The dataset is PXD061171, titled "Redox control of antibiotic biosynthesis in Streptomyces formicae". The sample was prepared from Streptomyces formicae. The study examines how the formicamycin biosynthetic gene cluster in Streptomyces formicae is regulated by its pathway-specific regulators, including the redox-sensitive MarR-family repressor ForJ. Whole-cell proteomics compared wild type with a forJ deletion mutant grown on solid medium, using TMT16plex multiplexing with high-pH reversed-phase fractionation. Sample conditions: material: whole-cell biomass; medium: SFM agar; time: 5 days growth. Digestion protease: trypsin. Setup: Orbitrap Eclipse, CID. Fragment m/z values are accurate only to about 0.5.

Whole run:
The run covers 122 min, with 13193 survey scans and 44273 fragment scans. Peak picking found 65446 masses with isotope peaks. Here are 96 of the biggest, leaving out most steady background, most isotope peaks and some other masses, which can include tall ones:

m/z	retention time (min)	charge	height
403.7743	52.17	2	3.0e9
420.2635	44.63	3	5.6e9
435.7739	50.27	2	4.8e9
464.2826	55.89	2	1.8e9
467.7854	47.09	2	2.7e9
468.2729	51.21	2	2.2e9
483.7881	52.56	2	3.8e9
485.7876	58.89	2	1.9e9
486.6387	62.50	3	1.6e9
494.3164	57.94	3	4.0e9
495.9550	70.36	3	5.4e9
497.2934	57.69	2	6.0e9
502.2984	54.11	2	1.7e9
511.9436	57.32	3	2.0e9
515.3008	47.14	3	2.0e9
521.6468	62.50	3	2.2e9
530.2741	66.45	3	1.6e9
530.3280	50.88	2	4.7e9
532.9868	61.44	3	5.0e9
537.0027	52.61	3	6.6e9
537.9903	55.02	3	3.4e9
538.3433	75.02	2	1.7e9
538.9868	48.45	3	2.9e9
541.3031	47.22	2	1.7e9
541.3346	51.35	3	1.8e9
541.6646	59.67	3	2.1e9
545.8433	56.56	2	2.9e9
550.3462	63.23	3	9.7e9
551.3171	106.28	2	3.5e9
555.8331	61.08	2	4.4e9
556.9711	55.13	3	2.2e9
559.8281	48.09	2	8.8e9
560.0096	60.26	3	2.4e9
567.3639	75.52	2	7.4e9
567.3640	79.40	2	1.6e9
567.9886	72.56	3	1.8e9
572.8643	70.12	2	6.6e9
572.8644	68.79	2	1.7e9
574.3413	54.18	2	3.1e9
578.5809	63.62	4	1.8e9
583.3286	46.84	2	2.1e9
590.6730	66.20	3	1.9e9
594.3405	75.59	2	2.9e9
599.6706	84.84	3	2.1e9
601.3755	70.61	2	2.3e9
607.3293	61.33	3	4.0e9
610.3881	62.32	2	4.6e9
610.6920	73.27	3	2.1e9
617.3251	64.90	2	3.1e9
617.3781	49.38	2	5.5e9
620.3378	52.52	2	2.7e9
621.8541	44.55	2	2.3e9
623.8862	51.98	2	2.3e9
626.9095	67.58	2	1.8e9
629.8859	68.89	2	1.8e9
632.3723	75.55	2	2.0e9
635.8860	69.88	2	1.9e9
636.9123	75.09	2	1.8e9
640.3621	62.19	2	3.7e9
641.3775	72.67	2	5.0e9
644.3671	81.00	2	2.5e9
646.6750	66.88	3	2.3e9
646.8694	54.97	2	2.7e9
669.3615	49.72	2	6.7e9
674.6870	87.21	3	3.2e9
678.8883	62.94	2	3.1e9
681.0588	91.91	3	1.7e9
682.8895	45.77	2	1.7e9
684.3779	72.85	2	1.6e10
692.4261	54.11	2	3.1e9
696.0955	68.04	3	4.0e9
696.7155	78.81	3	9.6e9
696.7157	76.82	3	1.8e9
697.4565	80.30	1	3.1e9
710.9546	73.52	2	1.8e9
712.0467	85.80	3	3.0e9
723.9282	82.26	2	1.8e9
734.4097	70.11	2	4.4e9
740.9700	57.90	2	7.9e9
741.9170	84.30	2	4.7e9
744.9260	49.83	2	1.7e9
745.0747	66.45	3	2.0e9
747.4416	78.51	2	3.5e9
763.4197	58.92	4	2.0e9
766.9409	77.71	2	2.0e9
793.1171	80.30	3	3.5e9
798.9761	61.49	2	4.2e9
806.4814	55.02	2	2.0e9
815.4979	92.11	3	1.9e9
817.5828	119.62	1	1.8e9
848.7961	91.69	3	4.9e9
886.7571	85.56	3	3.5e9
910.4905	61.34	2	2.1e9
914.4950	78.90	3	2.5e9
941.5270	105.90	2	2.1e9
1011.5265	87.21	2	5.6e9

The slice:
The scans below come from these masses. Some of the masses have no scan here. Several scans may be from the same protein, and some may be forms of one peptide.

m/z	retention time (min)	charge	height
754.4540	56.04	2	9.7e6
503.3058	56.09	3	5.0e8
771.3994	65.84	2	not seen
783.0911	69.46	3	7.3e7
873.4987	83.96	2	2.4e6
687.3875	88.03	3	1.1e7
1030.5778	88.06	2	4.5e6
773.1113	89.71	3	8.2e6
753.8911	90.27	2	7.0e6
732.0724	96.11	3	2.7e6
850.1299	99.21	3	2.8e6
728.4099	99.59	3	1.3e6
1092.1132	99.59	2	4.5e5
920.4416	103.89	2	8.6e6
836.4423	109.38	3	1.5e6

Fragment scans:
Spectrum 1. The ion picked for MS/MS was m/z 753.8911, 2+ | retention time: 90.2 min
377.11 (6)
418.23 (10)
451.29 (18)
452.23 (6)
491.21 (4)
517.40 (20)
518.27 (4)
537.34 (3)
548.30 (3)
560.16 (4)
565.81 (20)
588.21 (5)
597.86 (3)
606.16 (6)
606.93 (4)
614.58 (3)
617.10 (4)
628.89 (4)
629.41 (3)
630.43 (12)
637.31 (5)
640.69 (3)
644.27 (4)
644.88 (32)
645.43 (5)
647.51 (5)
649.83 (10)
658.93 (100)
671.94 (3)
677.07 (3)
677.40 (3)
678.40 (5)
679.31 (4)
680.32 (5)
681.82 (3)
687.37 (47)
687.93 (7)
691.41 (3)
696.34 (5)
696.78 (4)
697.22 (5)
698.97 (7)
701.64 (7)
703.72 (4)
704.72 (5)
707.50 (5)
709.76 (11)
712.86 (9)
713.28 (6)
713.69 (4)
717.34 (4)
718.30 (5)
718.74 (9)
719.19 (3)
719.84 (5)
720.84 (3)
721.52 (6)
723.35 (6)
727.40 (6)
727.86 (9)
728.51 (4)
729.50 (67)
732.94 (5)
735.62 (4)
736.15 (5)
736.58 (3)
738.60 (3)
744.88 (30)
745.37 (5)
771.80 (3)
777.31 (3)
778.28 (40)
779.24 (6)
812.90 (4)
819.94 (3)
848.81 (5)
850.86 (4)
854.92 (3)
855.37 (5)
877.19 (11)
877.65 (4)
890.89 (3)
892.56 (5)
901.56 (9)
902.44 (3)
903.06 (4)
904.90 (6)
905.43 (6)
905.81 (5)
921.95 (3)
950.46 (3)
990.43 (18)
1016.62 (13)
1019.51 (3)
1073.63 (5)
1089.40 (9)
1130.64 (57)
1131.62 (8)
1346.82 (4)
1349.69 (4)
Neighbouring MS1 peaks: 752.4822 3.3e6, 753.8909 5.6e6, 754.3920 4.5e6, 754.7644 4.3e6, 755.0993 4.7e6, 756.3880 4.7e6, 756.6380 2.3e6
Rank 1: (+304.21)-IVLVGDDGGWGD - confident
From: Uncharacterized protein (KY5_1857c, A0A291Q5V9)
Fragment assignments:
m/z 377.11: y3
m/z 491.21: y5
m/z 606.16: y6
m/z 778.28: y8
m/z 877.19: y9
m/z 990.43: y10
m/z 1089.40: y11
m/z 418.23: b1
m/z 517.40: b2
m/z 630.43: b3
m/z 729.50: b4
m/z 901.56: b6
m/z 1016.62: b7
m/z 1073.63: b8
m/z 1130.64: b9
m/z 588.21: y6-H2O
m/z 744.88: p-H2O²⁺
m/z 518.27: b2 isotope
m/z 779.24: y8 isotope
m/z 902.44: b6 isotope
m/z 1131.62: b9 isotope

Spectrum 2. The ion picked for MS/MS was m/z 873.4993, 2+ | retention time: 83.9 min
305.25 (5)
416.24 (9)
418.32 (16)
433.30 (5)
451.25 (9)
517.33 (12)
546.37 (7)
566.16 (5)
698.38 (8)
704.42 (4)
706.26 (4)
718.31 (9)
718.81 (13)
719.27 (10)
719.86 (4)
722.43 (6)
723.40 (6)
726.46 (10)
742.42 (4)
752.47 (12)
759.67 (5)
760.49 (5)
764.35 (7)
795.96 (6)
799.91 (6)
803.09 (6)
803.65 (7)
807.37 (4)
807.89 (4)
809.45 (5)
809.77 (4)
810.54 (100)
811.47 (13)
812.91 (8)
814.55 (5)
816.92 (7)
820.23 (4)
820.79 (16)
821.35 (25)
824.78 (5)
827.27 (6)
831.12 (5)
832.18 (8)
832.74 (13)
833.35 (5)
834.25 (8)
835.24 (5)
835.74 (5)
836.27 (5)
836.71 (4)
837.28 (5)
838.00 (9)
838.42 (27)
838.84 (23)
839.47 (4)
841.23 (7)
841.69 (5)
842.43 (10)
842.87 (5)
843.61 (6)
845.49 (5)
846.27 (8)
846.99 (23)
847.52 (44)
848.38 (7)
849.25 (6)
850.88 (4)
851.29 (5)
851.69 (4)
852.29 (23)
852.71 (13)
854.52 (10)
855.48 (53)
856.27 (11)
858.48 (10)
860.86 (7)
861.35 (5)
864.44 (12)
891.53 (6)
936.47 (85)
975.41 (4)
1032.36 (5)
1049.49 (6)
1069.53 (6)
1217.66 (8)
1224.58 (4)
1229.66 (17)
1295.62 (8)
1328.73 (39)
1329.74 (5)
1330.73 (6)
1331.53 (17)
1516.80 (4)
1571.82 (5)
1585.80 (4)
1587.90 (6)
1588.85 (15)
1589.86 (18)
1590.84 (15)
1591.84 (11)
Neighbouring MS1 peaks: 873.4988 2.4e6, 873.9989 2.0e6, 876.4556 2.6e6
Rank 1: (+304.21)-IVC(+57.02)GSDPLALGAIR - confident
From: Putative LacI-family transcriptional regulatory protein (KY5_7917, A0A291QNA6)
Fragment assignments:
m/z 416.24: y4
m/z 810.54: y8
m/z 1069.53: y11
m/z 1229.66: y12
m/z 1328.73: y13
m/z 418.32: b1
m/z 517.33: b2
m/z 821.35: b5
m/z 936.47: b6
m/z 1217.66: b9
m/z 1330.73: b10
m/z 1571.82: b13
m/z 864.44: p-H2O²⁺
m/z 811.47: y8 isotope
m/z 1329.74: y13 isotope

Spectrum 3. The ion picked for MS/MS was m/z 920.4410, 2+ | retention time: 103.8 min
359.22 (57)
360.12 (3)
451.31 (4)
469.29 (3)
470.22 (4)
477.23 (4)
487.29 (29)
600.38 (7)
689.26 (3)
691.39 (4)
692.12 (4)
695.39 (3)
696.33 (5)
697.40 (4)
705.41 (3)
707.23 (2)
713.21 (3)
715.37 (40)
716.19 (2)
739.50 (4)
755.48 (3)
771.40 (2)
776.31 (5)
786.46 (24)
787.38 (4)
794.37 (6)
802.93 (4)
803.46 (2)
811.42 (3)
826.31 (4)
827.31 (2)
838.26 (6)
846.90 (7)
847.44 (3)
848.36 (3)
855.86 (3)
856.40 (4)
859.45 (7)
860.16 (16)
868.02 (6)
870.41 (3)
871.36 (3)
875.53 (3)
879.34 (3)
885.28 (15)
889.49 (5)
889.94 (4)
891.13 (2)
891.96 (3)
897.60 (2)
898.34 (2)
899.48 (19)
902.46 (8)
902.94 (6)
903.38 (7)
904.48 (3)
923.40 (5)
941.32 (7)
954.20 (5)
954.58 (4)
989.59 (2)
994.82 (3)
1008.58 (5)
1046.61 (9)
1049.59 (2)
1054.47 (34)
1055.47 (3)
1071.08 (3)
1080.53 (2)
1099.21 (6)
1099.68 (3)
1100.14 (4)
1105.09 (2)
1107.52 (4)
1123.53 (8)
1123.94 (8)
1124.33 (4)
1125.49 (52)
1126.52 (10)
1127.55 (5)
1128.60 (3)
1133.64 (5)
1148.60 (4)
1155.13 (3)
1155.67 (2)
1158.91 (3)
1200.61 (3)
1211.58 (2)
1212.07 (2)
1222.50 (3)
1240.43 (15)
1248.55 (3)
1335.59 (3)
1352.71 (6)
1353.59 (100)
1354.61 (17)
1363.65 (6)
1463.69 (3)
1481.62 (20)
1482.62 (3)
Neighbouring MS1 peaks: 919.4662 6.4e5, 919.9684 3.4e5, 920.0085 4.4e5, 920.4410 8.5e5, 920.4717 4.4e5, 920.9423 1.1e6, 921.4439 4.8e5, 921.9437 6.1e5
Rank 1: (+42.01)-SSLFDDSFLADLQPSR - confident
From: DNA 3'-5' helicase (KY5_4888, A0A291QEG4)
Fragment assignments:
m/z 359.22: y3
m/z 487.29: y4
m/z 600.38: y5
m/z 715.37: y6
m/z 786.46: y7
m/z 899.48: y8
m/z 1046.61: y9
m/z 1133.64: y10
m/z 1248.55: y11
m/z 1363.65: y12
m/z 477.23: b4
m/z 707.23: b6
m/z 794.37: b7
m/z 941.32: b8
m/z 1054.47: b9
m/z 1125.49: b10
m/z 1240.43: b11
m/z 1353.59: b12
m/z 1481.62: b13
m/z 469.29: y4-H2O
m/z 470.22: y4-NH3
m/z 689.26: b6-H2O
m/z 776.31: b7-H2O
m/z 923.40: b8-H2O
m/z 1107.52: b10-H2O
m/z 1222.50: b11-H2O
m/z 1335.59: b12-H2O
m/z 1463.69: b13-H2O
m/z 360.12: y3 isotope
m/z 716.19: y6 isotope
m/z 787.38: y7 isotope
m/z 1055.47: b9 isotope
m/z 1126.52: b10 isotope
m/z 1354.61: b12 isotope
m/z 1482.62: b13 isotope

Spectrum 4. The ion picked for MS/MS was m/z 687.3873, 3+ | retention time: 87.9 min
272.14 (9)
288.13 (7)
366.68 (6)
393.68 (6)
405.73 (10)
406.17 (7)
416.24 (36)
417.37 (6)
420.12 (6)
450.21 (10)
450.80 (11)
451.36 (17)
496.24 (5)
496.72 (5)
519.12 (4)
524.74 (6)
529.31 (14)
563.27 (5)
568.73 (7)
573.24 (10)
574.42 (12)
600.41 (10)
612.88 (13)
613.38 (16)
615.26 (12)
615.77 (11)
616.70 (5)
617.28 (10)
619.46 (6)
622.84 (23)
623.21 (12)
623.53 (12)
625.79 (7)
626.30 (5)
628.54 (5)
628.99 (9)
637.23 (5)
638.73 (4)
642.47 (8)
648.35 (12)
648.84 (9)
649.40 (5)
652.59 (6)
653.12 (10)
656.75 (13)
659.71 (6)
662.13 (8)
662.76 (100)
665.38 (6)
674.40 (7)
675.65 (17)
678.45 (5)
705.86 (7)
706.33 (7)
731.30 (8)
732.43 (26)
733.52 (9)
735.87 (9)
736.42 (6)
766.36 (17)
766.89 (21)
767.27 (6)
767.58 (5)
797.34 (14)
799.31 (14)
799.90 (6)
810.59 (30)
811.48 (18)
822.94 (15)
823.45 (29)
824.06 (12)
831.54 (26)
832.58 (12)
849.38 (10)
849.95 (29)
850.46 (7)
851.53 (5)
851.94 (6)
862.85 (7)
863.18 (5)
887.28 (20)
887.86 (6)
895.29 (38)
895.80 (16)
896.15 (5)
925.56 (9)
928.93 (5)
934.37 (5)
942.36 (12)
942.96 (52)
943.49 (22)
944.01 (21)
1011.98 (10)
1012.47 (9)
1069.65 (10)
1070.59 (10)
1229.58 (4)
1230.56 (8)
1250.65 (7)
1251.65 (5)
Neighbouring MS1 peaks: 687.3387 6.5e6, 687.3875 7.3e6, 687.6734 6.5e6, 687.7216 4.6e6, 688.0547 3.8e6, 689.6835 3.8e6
Against scan 2, the neutral mass is about 314.16 Da heavier. The peaks in common include scan 2's y4, y8, y11 and y12. Shifted by that mass: scan 2's b1 to 732.43 (b5 here), b2 to 831.54 (b6 here), b6 to 1250.65 (b10 here).
Rank 1: (+304.21)-GVTGIVC(+57.02)GSDPLALGAIR - confident
From: Putative LacI-family transcriptional regulatory protein (KY5_7917, A0A291QNA6)
Fragment assignments:
m/z 288.13: y2
m/z 416.24: y4
m/z 529.31: y5
m/z 600.41: y6
m/z 810.59: y8
m/z 405.73: y8²⁺
m/z 925.56: y9
m/z 1012.47: y10
m/z 1069.65: y11
m/z 1229.58: y12
m/z 615.26: y12²⁺
m/z 849.95: y17²⁺
m/z 619.46: b4
m/z 732.43: b5
m/z 831.54: b6
m/z 1250.65: b10
m/z 625.79: b10²⁺
m/z 674.40: b11²⁺
m/z 766.89: b13²⁺
m/z 823.45: b14²⁺
m/z 887.28: b16²⁺
m/z 943.49: b17²⁺
m/z 417.37: y4 isotope
m/z 733.52: b5 isotope
m/z 811.48: y8 isotope
m/z 832.58: b6 isotope
m/z 1251.65: b10 isotope

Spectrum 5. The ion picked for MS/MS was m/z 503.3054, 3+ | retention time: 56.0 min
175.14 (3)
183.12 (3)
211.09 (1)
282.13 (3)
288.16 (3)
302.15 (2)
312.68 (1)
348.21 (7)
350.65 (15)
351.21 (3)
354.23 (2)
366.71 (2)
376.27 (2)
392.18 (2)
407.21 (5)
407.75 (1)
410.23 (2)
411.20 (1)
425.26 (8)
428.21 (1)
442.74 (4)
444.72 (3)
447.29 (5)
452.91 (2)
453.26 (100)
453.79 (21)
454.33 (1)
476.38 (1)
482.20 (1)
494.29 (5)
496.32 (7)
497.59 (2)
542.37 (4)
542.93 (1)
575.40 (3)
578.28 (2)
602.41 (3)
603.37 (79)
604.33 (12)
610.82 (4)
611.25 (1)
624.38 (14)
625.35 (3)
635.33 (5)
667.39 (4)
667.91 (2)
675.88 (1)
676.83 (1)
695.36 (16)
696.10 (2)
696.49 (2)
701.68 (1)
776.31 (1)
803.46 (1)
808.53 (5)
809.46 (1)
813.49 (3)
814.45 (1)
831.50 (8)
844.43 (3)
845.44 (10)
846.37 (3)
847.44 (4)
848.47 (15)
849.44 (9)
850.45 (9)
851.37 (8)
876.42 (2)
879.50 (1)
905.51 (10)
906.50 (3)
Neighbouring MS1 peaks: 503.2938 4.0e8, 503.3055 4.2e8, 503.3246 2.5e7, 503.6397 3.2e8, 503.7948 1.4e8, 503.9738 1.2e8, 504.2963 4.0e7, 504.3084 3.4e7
Rank 1: (+304.21)-AAGVPIAQAHLR - confident
From: 2-oxoglutarate oxidoreductase, alpha subunit (KY5_4744c, A0A291QDR7)
Fragment assignments:
m/z 175.14: y1
m/z 288.16: y2
m/z 425.26: y3
m/z 496.32: y4
m/z 624.38: y5
m/z 695.36: y6
m/z 808.53: y7
m/z 905.51: y8
m/z 453.26: y8²⁺
m/z 376.27: b1
m/z 447.29: b2
m/z 603.37: b4
m/z 350.65: b5²⁺
m/z 813.49: b6
m/z 442.74: b7²⁺
m/z 542.37: b9²⁺
m/z 610.82: b10²⁺
m/z 667.39: b11²⁺
m/z 575.40: a4
m/z 604.33: b4 isotope
m/z 625.35: y5 isotope
m/z 809.46: y7 isotope
m/z 814.45: b6 isotope
m/z 906.50: y8 isotope

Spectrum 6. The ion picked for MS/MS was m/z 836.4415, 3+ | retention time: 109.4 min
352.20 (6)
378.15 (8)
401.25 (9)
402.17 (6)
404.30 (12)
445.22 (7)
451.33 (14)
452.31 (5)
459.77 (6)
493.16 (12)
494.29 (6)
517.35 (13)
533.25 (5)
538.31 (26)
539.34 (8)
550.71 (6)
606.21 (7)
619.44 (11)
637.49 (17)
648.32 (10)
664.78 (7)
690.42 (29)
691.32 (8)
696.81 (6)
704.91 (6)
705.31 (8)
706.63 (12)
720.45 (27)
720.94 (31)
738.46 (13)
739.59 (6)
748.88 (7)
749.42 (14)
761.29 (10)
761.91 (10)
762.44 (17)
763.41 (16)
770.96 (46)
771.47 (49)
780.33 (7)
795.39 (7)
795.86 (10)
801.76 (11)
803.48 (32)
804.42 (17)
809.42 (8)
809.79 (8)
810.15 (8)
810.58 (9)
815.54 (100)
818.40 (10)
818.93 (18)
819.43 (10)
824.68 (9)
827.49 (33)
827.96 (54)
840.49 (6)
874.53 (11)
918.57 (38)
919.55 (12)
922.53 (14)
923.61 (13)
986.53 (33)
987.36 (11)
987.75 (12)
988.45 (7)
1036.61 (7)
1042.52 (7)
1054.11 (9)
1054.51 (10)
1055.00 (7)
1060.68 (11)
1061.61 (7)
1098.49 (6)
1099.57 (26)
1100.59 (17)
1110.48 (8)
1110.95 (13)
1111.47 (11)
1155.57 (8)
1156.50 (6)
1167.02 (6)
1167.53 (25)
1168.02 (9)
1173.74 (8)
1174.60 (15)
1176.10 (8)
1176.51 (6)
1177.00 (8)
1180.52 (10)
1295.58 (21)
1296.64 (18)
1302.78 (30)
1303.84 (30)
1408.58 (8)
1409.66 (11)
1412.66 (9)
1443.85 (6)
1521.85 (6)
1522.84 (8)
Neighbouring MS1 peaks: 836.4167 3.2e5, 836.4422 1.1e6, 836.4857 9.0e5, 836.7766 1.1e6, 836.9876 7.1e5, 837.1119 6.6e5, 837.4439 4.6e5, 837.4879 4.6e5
Rank 1: (+304.21)-EANALDFDDLIM(+15.99)TTVHLLR - confident
From: DNA 3'-5' helicase (KY5_4888, A0A291QEG4)
Fragment assignments:
m/z 401.25: y3
m/z 538.31: y4
m/z 637.49: y5
m/z 738.46: y6
m/z 986.53: y8
m/z 1099.57: y9
m/z 795.39: y13²⁺
m/z 690.42: b4
m/z 803.48: b5
m/z 918.57: b6
m/z 1180.52: b8
m/z 1295.58: b9
m/z 648.32: b9²⁺
m/z 1408.58: b10
m/z 705.31: b10²⁺
m/z 1521.85: b11
m/z 1054.51: b16²⁺
m/z 1110.48: b17²⁺
m/z 1167.02: b18²⁺
m/z 720.45: y6-H2O
m/z 619.44: y5-H2O or b3
m/z 539.34: y4 isotope
m/z 691.32: b4 isotope
m/z 739.59: y6 isotope
m/z 804.42: b5 isotope
m/z 919.55: b6 isotope
m/z 987.36: y8 isotope
m/z 1100.59: y9 isotope
m/z 1296.64: b9 isotope

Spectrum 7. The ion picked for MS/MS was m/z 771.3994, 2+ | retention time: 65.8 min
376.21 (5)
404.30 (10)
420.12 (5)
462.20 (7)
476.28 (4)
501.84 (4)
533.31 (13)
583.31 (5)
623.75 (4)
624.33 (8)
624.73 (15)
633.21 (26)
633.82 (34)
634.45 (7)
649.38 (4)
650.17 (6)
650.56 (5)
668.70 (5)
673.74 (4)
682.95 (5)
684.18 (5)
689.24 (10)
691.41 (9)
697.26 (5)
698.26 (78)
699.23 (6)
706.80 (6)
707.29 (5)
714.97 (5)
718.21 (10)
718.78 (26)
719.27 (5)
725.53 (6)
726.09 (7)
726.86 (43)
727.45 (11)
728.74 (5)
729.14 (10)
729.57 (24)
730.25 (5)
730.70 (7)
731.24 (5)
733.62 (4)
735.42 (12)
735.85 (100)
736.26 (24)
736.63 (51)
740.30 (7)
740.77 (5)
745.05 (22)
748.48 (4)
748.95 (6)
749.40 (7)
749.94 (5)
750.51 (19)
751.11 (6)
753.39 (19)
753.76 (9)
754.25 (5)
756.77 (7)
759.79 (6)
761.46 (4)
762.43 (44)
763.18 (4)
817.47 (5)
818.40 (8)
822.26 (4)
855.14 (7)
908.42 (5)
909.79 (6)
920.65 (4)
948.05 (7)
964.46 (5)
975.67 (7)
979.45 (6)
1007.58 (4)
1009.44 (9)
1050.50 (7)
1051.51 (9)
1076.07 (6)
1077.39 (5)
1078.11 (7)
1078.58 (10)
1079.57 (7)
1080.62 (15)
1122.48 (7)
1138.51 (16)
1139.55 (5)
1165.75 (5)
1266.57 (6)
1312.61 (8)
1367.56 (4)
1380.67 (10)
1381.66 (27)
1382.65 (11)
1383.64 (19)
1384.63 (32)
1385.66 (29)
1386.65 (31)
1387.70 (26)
Rank 1: (+304.21)-VETGPYEWTR - fairly confident
From: Uncharacterized protein (KY5_1857c, A0A291Q5V9)
Fragment assignments:
m/z 462.20: y3
m/z 908.42: y7
m/z 1009.44: y8
m/z 1138.51: y9
m/z 404.30: b1
m/z 533.31: b2
m/z 691.41: b4
m/z 1080.62: b7
m/z 1266.57: b8
m/z 1367.56: b9
m/z 736.26: y5-H2O
m/z 376.21: a1
m/z 762.43: p-H2O²⁺
m/z 1139.55: y9 isotope

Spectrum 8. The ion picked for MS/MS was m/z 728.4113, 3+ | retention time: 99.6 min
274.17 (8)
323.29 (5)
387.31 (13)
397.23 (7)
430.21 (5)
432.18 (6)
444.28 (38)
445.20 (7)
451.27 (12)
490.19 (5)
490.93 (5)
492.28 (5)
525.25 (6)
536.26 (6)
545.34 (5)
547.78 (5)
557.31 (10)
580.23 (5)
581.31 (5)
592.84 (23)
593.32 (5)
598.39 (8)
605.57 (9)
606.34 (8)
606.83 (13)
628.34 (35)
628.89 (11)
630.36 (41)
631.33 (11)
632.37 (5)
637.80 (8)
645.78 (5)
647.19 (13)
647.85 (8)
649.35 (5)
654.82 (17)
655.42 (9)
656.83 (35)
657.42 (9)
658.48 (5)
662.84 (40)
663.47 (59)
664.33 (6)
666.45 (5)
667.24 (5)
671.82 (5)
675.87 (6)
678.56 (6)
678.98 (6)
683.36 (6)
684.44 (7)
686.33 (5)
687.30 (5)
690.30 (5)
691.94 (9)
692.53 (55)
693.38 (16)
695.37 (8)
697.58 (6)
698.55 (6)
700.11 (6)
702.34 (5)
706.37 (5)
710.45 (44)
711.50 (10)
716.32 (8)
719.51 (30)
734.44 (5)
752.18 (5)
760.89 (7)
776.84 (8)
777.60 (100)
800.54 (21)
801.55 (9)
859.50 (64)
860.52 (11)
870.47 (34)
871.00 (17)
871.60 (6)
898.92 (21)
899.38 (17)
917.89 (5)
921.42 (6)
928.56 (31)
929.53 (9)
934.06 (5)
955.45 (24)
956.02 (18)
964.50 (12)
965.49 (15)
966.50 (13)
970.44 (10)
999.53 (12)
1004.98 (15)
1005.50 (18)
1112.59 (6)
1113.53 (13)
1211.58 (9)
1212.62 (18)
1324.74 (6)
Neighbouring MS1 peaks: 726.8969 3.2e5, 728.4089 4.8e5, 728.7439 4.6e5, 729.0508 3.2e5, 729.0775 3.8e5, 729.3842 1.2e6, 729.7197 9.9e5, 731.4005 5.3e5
Rank 1: (+304.21)-DATAPVPDLAGAAVWGLVR - confident
From: Malonyl CoA-acyl carrier protein transacylase (KY5_8023c, A0A291QMU3)
Fragment assignments:
m/z 274.17: y2
m/z 387.31: y3
m/z 444.28: y4
m/z 630.36: y5
m/z 800.54: y7
m/z 928.56: y9
m/z 999.53: y10
m/z 1112.59: y11
m/z 557.31: y11²⁺
m/z 1324.74: y13
m/z 662.84: y13²⁺
m/z 760.89: y15²⁺
m/z 859.50: b6
m/z 592.84: b9²⁺
m/z 628.34: b10²⁺
m/z 656.83: b11²⁺
m/z 692.53: b12²⁺
m/z 777.60: b14²⁺
m/z 870.47: b15²⁺
m/z 898.92: b16²⁺
m/z 955.45: b17²⁺
m/z 1005.50: b18²⁺
m/z 605.57: y12-H2O²⁺
m/z 445.20: y4 isotope
m/z 631.33: y5 isotope
m/z 801.55: y7 isotope
m/z 860.52: b6 isotope
m/z 929.53: y9 isotope

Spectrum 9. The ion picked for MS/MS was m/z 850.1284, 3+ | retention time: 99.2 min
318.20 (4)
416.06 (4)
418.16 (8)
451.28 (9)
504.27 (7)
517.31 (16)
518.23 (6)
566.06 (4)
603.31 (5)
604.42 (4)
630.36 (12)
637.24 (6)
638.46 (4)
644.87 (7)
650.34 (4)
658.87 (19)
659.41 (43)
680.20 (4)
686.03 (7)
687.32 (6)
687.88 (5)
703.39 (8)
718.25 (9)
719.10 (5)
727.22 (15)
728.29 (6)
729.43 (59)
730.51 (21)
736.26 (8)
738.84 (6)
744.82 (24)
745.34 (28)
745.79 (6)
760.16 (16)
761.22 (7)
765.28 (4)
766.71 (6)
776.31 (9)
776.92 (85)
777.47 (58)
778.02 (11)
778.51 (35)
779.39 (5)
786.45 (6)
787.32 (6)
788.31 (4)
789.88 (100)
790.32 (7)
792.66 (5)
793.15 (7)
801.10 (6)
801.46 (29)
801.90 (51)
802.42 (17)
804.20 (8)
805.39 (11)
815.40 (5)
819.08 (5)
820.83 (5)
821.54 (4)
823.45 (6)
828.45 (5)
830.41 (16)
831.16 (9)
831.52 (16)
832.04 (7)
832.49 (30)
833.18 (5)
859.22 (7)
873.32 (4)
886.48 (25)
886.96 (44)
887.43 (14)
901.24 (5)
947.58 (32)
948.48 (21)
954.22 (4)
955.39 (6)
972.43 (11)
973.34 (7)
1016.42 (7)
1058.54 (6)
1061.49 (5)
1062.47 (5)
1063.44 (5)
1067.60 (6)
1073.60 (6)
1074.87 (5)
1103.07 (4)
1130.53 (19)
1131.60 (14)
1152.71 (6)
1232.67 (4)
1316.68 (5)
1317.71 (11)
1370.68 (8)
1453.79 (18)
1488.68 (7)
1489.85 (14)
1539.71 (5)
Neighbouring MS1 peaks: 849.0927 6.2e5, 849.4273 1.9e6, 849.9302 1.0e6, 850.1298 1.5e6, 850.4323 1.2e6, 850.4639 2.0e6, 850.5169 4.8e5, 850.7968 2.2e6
Relative to scan 1, this peptide measures about 1041.60 Da heavier. Recurring here: that scan's b1, b2, b3, b4, b8 and b9.
Rank 1: (+304.21)-IVLVGDDGGWGDLVAPTYAVAR - confident
From: Uncharacterized protein (KY5_1857c, A0A291Q5V9)
Fragment assignments:
m/z 680.20: y6
m/z 777.47: y7
m/z 947.58: y9
m/z 1232.67: y12
m/z 418.16: b1
m/z 517.31: b2
m/z 630.36: b3
m/z 729.43: b4
m/z 786.45: b5
m/z 451.28: b6²⁺
m/z 1073.60: b8
m/z 1130.53: b9
m/z 1316.68: b10
m/z 658.87: b10²⁺
m/z 687.32: b11²⁺
m/z 1488.68: b12
m/z 745.34: b12²⁺
m/z 801.90: b13²⁺
m/z 886.96: b15²⁺
m/z 830.41: y8-H2O
m/z 518.23: b2 isotope
m/z 730.51: b4 isotope
m/z 948.48: y9 isotope
m/z 1131.60: b9 isotope

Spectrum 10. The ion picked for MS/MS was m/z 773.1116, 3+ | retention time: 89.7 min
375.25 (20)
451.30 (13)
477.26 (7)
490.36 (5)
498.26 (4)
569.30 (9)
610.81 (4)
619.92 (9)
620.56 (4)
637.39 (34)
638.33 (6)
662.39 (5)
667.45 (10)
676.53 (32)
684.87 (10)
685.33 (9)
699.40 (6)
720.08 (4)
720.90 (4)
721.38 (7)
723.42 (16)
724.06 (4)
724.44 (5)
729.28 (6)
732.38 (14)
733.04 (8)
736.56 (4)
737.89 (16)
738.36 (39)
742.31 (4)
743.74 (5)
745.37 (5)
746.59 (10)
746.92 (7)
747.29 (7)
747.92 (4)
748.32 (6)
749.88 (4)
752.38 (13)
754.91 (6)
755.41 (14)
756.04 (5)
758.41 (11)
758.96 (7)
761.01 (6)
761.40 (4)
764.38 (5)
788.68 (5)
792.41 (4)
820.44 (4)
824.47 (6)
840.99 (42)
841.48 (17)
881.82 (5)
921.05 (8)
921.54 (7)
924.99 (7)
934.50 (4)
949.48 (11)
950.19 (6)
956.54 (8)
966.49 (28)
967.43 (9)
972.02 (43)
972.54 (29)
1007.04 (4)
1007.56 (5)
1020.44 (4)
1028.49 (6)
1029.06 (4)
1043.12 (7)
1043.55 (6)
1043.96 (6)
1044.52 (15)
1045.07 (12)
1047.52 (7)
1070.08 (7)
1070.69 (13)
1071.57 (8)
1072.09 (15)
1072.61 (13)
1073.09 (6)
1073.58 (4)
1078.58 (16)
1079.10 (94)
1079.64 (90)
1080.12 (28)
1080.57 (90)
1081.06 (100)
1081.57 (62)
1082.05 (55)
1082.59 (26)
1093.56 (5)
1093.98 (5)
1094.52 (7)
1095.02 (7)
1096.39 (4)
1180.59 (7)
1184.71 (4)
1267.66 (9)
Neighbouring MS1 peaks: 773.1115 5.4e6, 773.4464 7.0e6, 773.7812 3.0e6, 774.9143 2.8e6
Rank 1: (+304.21)-TTLTVEALK(+304.21)DFDLSR - fairly confident
From: 2-oxoglutarate oxidoreductase, alpha subunit (KY5_4744c, A0A291QDR7)
Fragment assignments:
m/z 375.25: y3
m/z 637.39: y5
m/z 752.38: y6
m/z 1184.71: y7
m/z 684.87: y9²⁺
m/z 956.54: y14²⁺
m/z 721.38: b4
m/z 820.44: b5
m/z 949.48: b6
m/z 840.99: b10²⁺
m/z 972.02: b12²⁺
m/z 1072.09: b14²⁺
m/z 638.33: y5 isotope

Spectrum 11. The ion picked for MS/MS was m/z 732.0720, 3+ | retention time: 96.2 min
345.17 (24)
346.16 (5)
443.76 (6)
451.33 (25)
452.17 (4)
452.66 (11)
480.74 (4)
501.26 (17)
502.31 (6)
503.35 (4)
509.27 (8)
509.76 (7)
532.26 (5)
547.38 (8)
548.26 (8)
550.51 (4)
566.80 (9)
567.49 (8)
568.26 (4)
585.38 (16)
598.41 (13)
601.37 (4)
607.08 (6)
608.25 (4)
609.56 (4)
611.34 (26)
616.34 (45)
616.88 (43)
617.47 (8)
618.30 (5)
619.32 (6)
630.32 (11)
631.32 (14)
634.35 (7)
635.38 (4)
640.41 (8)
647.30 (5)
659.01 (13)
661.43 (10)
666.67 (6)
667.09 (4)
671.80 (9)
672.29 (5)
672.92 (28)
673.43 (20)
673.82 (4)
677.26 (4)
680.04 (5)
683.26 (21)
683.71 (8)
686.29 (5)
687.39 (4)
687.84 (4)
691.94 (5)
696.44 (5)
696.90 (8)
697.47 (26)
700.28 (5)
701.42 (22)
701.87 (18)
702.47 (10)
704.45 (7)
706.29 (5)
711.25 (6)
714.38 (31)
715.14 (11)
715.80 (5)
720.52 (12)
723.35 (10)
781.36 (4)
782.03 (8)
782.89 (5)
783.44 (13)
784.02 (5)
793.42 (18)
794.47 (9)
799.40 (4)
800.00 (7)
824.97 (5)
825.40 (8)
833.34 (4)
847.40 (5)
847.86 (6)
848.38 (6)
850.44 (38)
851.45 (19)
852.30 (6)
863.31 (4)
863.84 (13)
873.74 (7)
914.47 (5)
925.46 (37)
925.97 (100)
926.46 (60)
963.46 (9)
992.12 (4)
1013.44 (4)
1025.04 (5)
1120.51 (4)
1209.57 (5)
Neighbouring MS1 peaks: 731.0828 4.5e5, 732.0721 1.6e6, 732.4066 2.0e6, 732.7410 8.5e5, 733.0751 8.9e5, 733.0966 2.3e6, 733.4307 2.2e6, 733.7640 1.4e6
Rank 1: (+304.21)-QSVLTALDVLGYERPTQ - confident
From: Putative LacI-family transcriptional regulatory protein (KY5_7917, A0A291QNA6)
Fragment assignments:
m/z 345.17: y3
m/z 501.26: y4
m/z 630.32: y5
m/z 793.42: y6
m/z 850.44: y7
m/z 963.46: y8
m/z 619.32: b3
m/z 566.80: b8²⁺
m/z 616.34: b9²⁺
m/z 701.42: b11²⁺
m/z 783.44: b12²⁺
m/z 925.97: b14²⁺
m/z 714.38: b4-H2O
m/z 794.47: y6 isotope
m/z 851.45: y7 isotope

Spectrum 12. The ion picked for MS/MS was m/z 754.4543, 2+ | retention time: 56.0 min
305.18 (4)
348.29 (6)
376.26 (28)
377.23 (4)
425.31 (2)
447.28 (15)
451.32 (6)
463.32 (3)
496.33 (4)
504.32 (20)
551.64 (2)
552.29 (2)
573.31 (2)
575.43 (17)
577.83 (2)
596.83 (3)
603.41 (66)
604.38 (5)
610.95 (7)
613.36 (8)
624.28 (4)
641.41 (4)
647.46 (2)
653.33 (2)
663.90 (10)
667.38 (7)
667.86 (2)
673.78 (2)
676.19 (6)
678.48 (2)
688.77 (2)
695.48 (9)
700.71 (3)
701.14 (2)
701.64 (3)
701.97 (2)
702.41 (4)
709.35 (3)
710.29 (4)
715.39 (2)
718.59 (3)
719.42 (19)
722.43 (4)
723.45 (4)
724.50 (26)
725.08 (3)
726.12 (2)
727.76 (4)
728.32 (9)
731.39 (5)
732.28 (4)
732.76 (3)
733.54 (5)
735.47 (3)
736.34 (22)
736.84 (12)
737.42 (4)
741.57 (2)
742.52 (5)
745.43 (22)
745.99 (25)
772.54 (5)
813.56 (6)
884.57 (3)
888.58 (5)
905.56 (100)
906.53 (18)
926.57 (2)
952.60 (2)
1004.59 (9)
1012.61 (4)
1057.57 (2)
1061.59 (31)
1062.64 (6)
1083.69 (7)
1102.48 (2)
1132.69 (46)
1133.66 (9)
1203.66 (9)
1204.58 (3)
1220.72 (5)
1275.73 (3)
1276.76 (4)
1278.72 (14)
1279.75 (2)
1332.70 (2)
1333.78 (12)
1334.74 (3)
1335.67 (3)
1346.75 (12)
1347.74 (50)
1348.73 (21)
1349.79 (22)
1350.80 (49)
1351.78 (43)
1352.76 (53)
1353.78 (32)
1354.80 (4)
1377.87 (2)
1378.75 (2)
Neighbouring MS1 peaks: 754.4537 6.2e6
Same neutral mass as scan 5, at another charge and at about the same time. The peaks in common include that scan's b2, b4, b6, y3, y4, y5, y6 and y8.
Rank 1: (+304.21)-AAGVPIAQAHLR - confident
From: 2-oxoglutarate oxidoreductase, alpha subunit (KY5_4744c, A0A291QDR7)
Fragment assignments:
m/z 425.31: y3
m/z 496.33: y4
m/z 624.28: y5
m/z 695.48: y6
m/z 905.56: y8
m/z 1004.59: y9
m/z 1061.59: y10
m/z 1132.69: y11
m/z 376.26: b1
m/z 447.28: b2
m/z 504.32: b3
m/z 603.41: b4
m/z 813.56: b6
m/z 884.57: b7
m/z 1012.61: b8
m/z 1083.69: b9
m/z 1220.72: b10
m/z 1333.78: b11
m/z 888.58: y8-NH3
m/z 1203.66: b10-NH3
m/z 575.43: a4
m/z 745.43: p-H2O²⁺
m/z 377.23: b1 isotope
m/z 604.38: b4 isotope
m/z 906.53: y8 isotope
m/z 1062.64: y10 isotope
m/z 1133.66: y11 isotope
m/z 1204.58: b10-NH3 isotope
m/z 1334.74: b11 isotope

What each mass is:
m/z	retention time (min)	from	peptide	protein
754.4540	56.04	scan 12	(+304.21)-AAGVPIAQAHLR	2-oxoglutarate oxidoreductase, alpha subunit (A0A291QDR7)
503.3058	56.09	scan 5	(+304.21)-AAGVPIAQAHLR	2-oxoglutarate oxidoreductase, alpha subunit (A0A291QDR7)
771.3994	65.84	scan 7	(+304.21)-VETGPYEWTR	Uncharacterized protein (A0A291Q5V9)
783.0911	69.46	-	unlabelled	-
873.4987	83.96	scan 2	(+304.21)-IVC(+57.02)GSDPLALGAIR	Putative LacI-family transcriptional regulatory protein (A0A291QNA6)
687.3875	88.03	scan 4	(+304.21)-GVTGIVC(+57.02)GSDPLALGAIR	Putative LacI-family transcriptional regulatory protein (A0A291QNA6)
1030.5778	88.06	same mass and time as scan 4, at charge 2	(+304.21)-GVTGIVC(+57.02)GSDPLALGAIR	Putative LacI-family transcriptional regulatory protein (A0A291QNA6)
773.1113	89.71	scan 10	(+304.21)-TTLTVEALK(+304.21)DFDLSR	2-oxoglutarate oxidoreductase, alpha subunit (A0A291QDR7)
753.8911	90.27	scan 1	(+304.21)-IVLVGDDGGWGD	Uncharacterized protein (A0A291Q5V9)
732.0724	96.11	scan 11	(+304.21)-QSVLTALDVLGYERPTQ	Putative LacI-family transcriptional regulatory protein (A0A291QNA6)
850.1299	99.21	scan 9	(+304.21)-IVLVGDDGGWGDLVAPTYAVAR	Uncharacterized protein (A0A291Q5V9)
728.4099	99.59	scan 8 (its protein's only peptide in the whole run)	(+304.21)-DATAPVPDLAGAAVWGLVR	Malonyl CoA-acyl carrier protein transacylase (A0A291QMU3) (rests on one peptide)
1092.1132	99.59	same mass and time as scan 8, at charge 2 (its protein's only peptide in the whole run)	(+304.21)-DATAPVPDLAGAAVWGLVR	Malonyl CoA-acyl carrier protein transacylase (A0A291QMU3) (rests on one peptide)
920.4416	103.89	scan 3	(+42.01)-SSLFDDSFLADLQPSR	DNA 3'-5' helicase (A0A291QEG4)
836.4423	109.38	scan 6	(+304.21)-EANALDFDDLIM(+15.99)TTVHLLR	DNA 3'-5' helicase (A0A291QEG4)

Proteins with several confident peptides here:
- Scans 1, 7 and 9: 3 peptides of Uncharacterized protein (KY5_1857c, A0A291Q5V9). These scans cover residues 51-72 and 94-103 of its 115 residues.
- Scans 2, 4 and 11: 3 peptides of Putative LacI-family transcriptional regulatory protein (KY5_7917, A0A291QNA6). These scans cover residues 22-38 and 225-242 of its 329 residues.
- Scans 3 and 6: 2 peptides of DNA 3'-5' helicase (KY5_4888, A0A291QEG4). These scans cover residues 2-17 and 246-264 of its 854 residues.
- Scans 5, 10 and 12: 2 peptides of 2-oxoglutarate oxidoreductase, alpha subunit (KY5_4744c, A0A291QDR7). These scans cover residues 166-180 and 564-575 of its 642 residues.